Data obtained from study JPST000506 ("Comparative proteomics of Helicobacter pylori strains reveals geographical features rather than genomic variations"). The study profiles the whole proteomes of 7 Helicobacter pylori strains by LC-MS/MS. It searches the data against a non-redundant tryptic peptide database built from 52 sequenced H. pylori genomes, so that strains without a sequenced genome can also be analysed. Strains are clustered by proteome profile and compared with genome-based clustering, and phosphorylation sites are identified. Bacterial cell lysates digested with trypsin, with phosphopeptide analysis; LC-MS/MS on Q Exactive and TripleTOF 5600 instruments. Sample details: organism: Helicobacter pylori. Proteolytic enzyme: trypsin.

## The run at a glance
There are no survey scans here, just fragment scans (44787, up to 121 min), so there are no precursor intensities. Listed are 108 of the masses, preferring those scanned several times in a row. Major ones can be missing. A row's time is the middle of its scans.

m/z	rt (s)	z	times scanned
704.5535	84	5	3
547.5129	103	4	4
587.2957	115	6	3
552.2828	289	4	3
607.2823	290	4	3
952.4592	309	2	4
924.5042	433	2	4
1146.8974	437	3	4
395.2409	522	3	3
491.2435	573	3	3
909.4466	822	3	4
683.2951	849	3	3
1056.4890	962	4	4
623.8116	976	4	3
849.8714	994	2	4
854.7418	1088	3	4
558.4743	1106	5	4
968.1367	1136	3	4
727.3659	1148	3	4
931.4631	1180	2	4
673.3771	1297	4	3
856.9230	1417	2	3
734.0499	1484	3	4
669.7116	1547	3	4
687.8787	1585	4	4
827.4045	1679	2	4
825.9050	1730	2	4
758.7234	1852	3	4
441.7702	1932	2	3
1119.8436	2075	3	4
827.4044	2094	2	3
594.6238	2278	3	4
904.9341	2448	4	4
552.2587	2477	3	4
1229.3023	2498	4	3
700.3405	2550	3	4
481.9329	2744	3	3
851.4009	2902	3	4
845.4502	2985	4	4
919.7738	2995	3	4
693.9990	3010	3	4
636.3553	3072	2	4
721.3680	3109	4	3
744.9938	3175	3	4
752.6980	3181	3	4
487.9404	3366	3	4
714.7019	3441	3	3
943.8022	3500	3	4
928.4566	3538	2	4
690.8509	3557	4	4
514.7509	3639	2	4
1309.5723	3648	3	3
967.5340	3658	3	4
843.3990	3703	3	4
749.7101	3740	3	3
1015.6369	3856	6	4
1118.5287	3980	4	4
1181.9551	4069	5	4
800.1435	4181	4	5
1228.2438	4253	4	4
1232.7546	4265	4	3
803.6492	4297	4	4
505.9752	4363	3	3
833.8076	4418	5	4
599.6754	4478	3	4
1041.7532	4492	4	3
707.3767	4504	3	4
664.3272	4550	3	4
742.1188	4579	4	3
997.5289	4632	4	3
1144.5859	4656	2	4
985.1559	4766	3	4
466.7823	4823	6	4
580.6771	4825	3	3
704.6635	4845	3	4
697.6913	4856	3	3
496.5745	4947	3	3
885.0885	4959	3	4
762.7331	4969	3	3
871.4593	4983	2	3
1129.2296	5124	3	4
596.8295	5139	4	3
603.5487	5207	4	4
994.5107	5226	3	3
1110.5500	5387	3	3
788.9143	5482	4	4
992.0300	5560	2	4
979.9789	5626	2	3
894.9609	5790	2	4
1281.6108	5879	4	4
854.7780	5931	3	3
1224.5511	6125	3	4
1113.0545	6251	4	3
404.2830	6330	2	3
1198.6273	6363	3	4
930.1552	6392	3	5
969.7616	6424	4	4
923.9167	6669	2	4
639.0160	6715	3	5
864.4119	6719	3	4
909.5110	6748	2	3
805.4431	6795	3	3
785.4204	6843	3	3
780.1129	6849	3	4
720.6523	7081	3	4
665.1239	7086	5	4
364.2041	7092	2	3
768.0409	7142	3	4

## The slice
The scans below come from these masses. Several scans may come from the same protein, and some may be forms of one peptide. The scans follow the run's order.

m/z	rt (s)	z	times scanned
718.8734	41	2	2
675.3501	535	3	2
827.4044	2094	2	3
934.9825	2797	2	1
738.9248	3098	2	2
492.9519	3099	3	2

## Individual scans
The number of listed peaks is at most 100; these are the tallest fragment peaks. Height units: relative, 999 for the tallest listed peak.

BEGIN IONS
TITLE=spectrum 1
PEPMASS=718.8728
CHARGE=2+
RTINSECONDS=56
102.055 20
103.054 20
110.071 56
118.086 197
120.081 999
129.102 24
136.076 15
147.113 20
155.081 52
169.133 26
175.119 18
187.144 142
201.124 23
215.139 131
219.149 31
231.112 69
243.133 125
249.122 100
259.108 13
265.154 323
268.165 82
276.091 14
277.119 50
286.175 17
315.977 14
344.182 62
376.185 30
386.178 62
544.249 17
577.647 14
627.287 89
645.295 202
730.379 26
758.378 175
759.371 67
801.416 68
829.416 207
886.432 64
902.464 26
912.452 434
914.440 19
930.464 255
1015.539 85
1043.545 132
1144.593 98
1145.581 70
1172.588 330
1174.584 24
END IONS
Fragment matches: immonium E = 102.055 | y(1) = 118.086 | immonium F = 120.081 | int(TL-CO) = 187.144 | int(TL) = 215.139 | int(IE) = 243.133 | int(EF-CO) = 249.122 | int(EF-H2O) = 259.108 | y(2) = 265.154 | int(TLA-H2O) = 268.165 | int(EF) = 277.119 | int(TLA) = 286.175 | int(TIE) = 344.182 | y(3)-H2O = 376.185 | b(3) = 386.178 | b(5) = 544.249 | b(6)-H2O = 627.287 | b(6) = 645.295 | a(7) = 730.379 | b(7) = 758.378 | a(8) = 801.416 | b(8) = 829.416 | a(9) = 902.464 | b(9)-H2O = 912.452 | b(9) = 930.464 | b(10) = 1043.545 | a(11) = 1144.593 | b(11) = 1172.588
What it could be:
  (+57.02)-RGDASTLATIEFV	70%
From: Large ribosomal subunit protein bL17 (rplQ, P56042), if the peptide is right

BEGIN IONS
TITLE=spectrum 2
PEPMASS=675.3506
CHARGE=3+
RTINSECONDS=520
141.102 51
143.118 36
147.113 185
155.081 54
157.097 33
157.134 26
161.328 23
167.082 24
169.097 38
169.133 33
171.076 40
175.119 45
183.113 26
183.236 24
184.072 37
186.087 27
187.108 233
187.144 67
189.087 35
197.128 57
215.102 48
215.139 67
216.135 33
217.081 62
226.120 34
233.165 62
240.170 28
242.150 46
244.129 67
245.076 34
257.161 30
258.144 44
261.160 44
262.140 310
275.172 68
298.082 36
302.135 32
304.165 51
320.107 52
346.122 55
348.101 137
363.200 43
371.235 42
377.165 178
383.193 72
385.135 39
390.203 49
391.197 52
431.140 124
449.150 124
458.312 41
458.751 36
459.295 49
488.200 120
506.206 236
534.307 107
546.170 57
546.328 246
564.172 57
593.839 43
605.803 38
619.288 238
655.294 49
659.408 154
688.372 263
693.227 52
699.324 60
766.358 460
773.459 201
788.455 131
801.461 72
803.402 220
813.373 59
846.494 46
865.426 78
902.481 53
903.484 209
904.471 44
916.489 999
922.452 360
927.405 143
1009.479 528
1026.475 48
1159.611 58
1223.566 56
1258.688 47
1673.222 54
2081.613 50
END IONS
Fragment matches: y(1) = 147.113 | int(PG) = 155.081 | int(GV) = 157.097 | int(VS-H2O) = 169.097 | int(VS) = 187.108 | a(2) = 187.144 | y(3)^2 = 189.087 | b(2)-H2O = 197.128 | int(DV) = 215.102 | b(2) = 215.139 | int(ED-CO) = 217.081 | int(FL-CO) = 233.165 | y(2)-H2O = 244.129 | int(ED) = 245.076 | int(FL) = 261.160 | y(2) = 262.140 | int(DVS) = 302.135 | int(GVF) = 304.165 | b(3) = 371.235 | y(3) = 377.165 | int(PGID) = 383.193 | int(FLE) = 390.203 | int(SGVF) = 391.197 | b(8)^2 = 458.751 | y(4)-H2O = 488.200 | y(4) = 506.206 | b(4) = 534.307 | y(5) = 619.288 | b(6) = 688.372 | y(6) = 766.358 | b(7) = 801.461 | y(7) = 865.426 | b(8) = 916.489 | y(8) = 922.452 | y(9) = 1009.479 | b(11) = 1159.611 | y(11) = 1223.566 | b(12) = 1258.688
What it could be:
  ITRYPGIDVSGVFLEDDK	99%
From: Tol-Pal system protein TolB (tolB, O25751)

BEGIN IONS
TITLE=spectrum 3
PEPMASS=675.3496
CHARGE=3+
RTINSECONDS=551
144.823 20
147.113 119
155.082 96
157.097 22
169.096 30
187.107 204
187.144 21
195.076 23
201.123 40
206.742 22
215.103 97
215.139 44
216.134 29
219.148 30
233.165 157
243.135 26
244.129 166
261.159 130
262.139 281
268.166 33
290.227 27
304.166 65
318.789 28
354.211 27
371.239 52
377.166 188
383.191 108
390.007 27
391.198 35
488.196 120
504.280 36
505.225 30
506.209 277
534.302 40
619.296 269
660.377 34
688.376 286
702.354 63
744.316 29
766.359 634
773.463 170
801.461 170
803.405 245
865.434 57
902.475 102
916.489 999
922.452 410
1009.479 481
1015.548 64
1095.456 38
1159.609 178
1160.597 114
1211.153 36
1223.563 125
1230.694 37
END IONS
The same precursor as scan 2. Recurring here: scan 2's y(2), y(3), y(4), y(5), y(6), y(7), y(8) and y(9).
Fragment matches: y(1) = 147.113 | int(PG) = 155.082 | int(GV) = 157.097 | int(VS-H2O) = 169.096 | int(VS) = 187.107 | a(2) = 187.144 | int(DV) = 215.103 | b(2) = 215.139 | int(FL-CO) = 233.165 | int(LE) = 243.135 | y(2)-H2O = 244.129 | int(FL) = 261.159 | y(2) = 262.139 | int(PGI) = 268.166 | int(GVF) = 304.166 | b(3)-NH3 = 354.211 | b(3) = 371.239 | y(3) = 377.166 | int(PGID) = 383.191 | int(SGVF) = 391.198 | y(4)-H2O = 488.196 | int(FLED) = 505.225 | y(4) = 506.209 | b(4) = 534.302 | y(5) = 619.296 | b(6) = 688.376 | y(6) = 766.359 | a(7) = 773.463 | b(7) = 801.461 | y(7) = 865.434 | b(8) = 916.489 | y(8) = 922.452 | y(9) = 1009.479 | b(9) = 1015.548 | b(11) = 1159.609
What it could be:
  ITRYPGIDVSGVFLEDDK	99%
From: Tol-Pal system protein TolB (tolB, O25751)

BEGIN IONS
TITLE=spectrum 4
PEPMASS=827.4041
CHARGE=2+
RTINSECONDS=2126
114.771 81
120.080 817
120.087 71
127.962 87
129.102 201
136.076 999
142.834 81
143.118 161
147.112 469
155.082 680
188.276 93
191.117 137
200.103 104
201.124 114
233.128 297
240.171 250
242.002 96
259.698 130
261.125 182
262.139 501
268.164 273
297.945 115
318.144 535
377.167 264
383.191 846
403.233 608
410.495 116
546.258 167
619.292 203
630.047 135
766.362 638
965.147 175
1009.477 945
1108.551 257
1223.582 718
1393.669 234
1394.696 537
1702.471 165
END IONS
Relative to scan 3, the neutral mass is about 370.23 Da lighter. Shared peaks include that scan's y(1), y(2), y(3), y(5), y(6) and y(9). Moved by the same mass: that scan's b(6) to 318.144 (b(3) here), b(8) to 546.258 (b(5) here).
Fragment matches: immonium F = 120.080 | y(1)-H2O = 129.102 | immonium Y = 136.076 | y(1) = 147.112 | int(PG) = 155.082 | a(2) = 233.128 | b(2) = 261.125 | y(2) = 262.139 | int(PGI) = 268.164 | b(3) = 318.144 | y(3) = 377.167 | int(PGID) = 383.191 | b(5) = 546.258 | y(5) = 619.292 | y(6) = 766.362 | y(9) = 1009.477 | y(10) = 1108.551 | y(11) = 1223.582 | y(13) = 1393.669
What it could be:
  YPGIDVSGVFLEDDK	99%
From: Tol-Pal system protein TolB (tolB, O25751)

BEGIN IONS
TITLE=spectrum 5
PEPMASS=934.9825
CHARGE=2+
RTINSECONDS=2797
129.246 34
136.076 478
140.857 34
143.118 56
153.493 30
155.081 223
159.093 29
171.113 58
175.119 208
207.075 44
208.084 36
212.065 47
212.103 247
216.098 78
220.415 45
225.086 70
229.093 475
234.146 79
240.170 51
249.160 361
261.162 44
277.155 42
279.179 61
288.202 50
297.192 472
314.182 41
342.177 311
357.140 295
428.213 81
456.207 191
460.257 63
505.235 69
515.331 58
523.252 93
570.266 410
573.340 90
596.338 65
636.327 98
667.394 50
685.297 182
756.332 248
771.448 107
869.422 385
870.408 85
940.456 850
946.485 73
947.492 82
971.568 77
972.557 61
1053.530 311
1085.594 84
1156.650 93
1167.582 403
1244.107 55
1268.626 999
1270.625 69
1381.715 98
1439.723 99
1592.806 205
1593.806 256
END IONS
Fragment matches: immonium Y = 136.076 | int(IG-CO) = 143.118 | int(GP) = 155.081 | int(IG) = 171.113 | y(1) = 175.119 | int(GPG) = 212.103 | int(TN) = 216.098 | a(2) = 249.160 | b(2) = 277.155 | y(4) = 570.266 | int(PGITNI) = 596.338 | y(5) = 685.297 | y(6) = 756.332 | y(7) = 869.422 | y(8) = 940.456 | y(9) = 1053.530 | y(10) = 1167.582 | y(11) = 1268.626 | y(12) = 1381.715 | y(15) = 1592.806 | y(15) 13C = 1593.806
What it could be:
  YIGPGITNIALADYTMR	99%
From: Tol-Pal system protein TolB (tolB, O25751)

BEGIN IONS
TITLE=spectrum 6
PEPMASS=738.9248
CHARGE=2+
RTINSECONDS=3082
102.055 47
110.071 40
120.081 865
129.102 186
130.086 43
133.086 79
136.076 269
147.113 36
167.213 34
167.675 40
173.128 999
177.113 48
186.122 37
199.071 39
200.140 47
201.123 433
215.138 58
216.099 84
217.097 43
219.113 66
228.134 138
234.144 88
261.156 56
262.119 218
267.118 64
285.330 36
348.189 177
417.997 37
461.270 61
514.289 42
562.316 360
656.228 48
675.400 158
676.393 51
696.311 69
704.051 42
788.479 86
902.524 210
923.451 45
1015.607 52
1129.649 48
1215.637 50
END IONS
Fragment matches: immonium F = 120.081 | y(1)-H2O = 129.102 | y(1)-NH3 = 130.086 | y(1) = 147.113 | a(2) = 173.128 | int(NL-CO) = 200.140 | b(2) = 201.123 | int(IT) = 215.138 | int(NL) = 228.134 | y(2) = 234.144 | int(FN) = 262.119 | b(3) = 348.189 | y(4) = 461.270 | y(5) = 562.316 | y(6) = 675.400 | y(7) = 788.479 | y(8) = 902.524 | y(9) = 1015.607 | b(10) = 1129.649
What it could be:
  TVFNLNLITLNSK	99%
From: Tol-Pal system protein TolB (tolB, O25751)

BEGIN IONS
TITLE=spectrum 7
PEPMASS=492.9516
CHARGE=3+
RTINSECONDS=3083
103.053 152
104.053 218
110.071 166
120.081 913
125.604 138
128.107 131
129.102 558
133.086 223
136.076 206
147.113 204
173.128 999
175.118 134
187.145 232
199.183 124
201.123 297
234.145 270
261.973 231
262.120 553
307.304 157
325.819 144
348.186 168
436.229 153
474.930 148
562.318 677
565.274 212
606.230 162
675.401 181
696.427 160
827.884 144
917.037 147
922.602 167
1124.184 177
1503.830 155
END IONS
Same neutral mass as scan 6, at another charge and at about the same time. Shared peaks include scan 6's b(2), b(3), y(1), y(2), y(5) and y(6).
Fragment matches: immonium F = 120.081 | y(1)-H2O = 129.102 | y(1) = 147.113 | a(2) = 173.128 | b(2) = 201.123 | y(2) = 234.145 | int(FN) = 262.120 | b(3) = 348.186 | y(5) = 562.318 | y(6) = 675.401
What it could be:
  TVFNLNLITLNSK	99%
From: Tol-Pal system protein TolB (tolB, O25751)

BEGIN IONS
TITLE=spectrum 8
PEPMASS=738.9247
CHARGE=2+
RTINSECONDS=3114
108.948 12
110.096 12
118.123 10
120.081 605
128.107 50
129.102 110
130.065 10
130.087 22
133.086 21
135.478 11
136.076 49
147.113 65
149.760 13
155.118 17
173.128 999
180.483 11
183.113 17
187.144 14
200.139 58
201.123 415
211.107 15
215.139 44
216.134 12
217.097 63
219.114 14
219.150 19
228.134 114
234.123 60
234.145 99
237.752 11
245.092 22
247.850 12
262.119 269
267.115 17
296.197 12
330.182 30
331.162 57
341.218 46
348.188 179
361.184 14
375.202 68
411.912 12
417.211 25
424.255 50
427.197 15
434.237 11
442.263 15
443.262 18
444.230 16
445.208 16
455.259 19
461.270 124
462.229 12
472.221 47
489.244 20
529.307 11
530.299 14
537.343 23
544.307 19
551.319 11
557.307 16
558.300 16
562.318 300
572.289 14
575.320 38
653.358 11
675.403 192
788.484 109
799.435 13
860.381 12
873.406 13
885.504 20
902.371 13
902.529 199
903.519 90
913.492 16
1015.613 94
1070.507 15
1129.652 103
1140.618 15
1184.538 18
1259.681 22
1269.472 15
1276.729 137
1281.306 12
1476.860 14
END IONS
Same precursor as scan 6. The peaks in common include that scan's y(1), y(2), y(4), y(5), y(6), y(7), y(8) and y(9).
Fragment matches: immonium F = 120.081 | y(1)-H2O = 129.102 | y(1)-NH3 = 130.087 | y(1) = 147.113 | a(2) = 173.128 | b(2)-H2O = 183.113 | int(IT-CO) = 187.144 | int(NL-CO) = 200.139 | b(2) = 201.123 | int(IT) = 215.139 | y(2)-H2O = 216.134 | int(NL) = 228.134 | int(FN-CO) = 234.123 | y(2) = 234.145 | int(FN) = 262.119 | b(3)-H2O = 330.182 | y(3)-NH3 = 331.162 | int(LNL) = 341.218 | b(3) = 348.188 | int(VFN) = 361.184 | int(FNL) = 375.202 | a(4) = 434.237 | int(NLIT) = 442.263 | y(4)-H2O = 443.262 | b(4)-NH3 = 445.208 | int(NLNL) = 455.259 | y(4) = 461.270 | b(4) = 462.229 | int(FNLN) = 489.244 | y(5)-H2O = 544.307 | b(5)-H2O = 557.307 | y(5) = 562.318 | b(5) = 575.320 | y(6) = 675.403 | y(7) = 788.484 | y(8)-NH3 = 885.504 | y(8) = 902.529 | y(9) = 1015.613 | b(10) = 1129.652 | y(11) = 1276.729
What it could be:
  TVFNLNLITLNSK	99%
From: Tol-Pal system protein TolB (tolB, O25751)

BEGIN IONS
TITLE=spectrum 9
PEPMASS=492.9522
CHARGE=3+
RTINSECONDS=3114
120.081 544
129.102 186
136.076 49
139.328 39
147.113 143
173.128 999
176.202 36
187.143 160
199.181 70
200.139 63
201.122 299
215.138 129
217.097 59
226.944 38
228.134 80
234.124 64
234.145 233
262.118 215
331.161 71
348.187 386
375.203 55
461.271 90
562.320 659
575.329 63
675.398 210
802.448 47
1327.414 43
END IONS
The same neutral mass as scan 8, at another charge and at about the same time. The peaks in common include that scan's b(2), b(3), b(5), y(1), y(2), y(4), y(5) and y(6).
Fragment matches: immonium F = 120.081 | y(1)-H2O = 129.102 | y(1) = 147.113 | a(2) = 173.128 | int(IT-CO) = 187.143 | int(NL-CO) = 200.139 | b(2) = 201.122 | int(IT) = 215.138 | int(NL) = 228.134 | int(FN-CO) = 234.124 | y(2) = 234.145 | int(FN) = 262.118 | y(3)-NH3 = 331.161 | b(3) = 348.187 | int(FNL) = 375.203 | y(4) = 461.271 | y(5) = 562.320 | b(5) = 575.329 | y(6) = 675.398 | b(7) = 802.448
What it could be:
  TVFNLNLITLNSK	99%
From: Tol-Pal system protein TolB (tolB, O25751)

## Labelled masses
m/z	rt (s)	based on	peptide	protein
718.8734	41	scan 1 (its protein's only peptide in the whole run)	(+57.02)-RGDASTLATIEFV (uncertain)	rplQ, if the peptide is right (rests on one peptide)
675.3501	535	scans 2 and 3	ITRYPGIDVSGVFLEDDK	tolB
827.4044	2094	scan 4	YPGIDVSGVFLEDDK	tolB
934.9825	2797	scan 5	YIGPGITNIALADYTMR	tolB
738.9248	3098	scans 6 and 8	TVFNLNLITLNSK	tolB
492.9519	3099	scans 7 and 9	TVFNLNLITLNSK	tolB

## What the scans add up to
- Scans 2, 3, 4, 5, 6, 7, 8 and 9: 4 peptides of Tol-Pal system protein TolB (tolB, O25751). These scans cover residues 159-175, 269-286 and 345-357 of its 417 residues.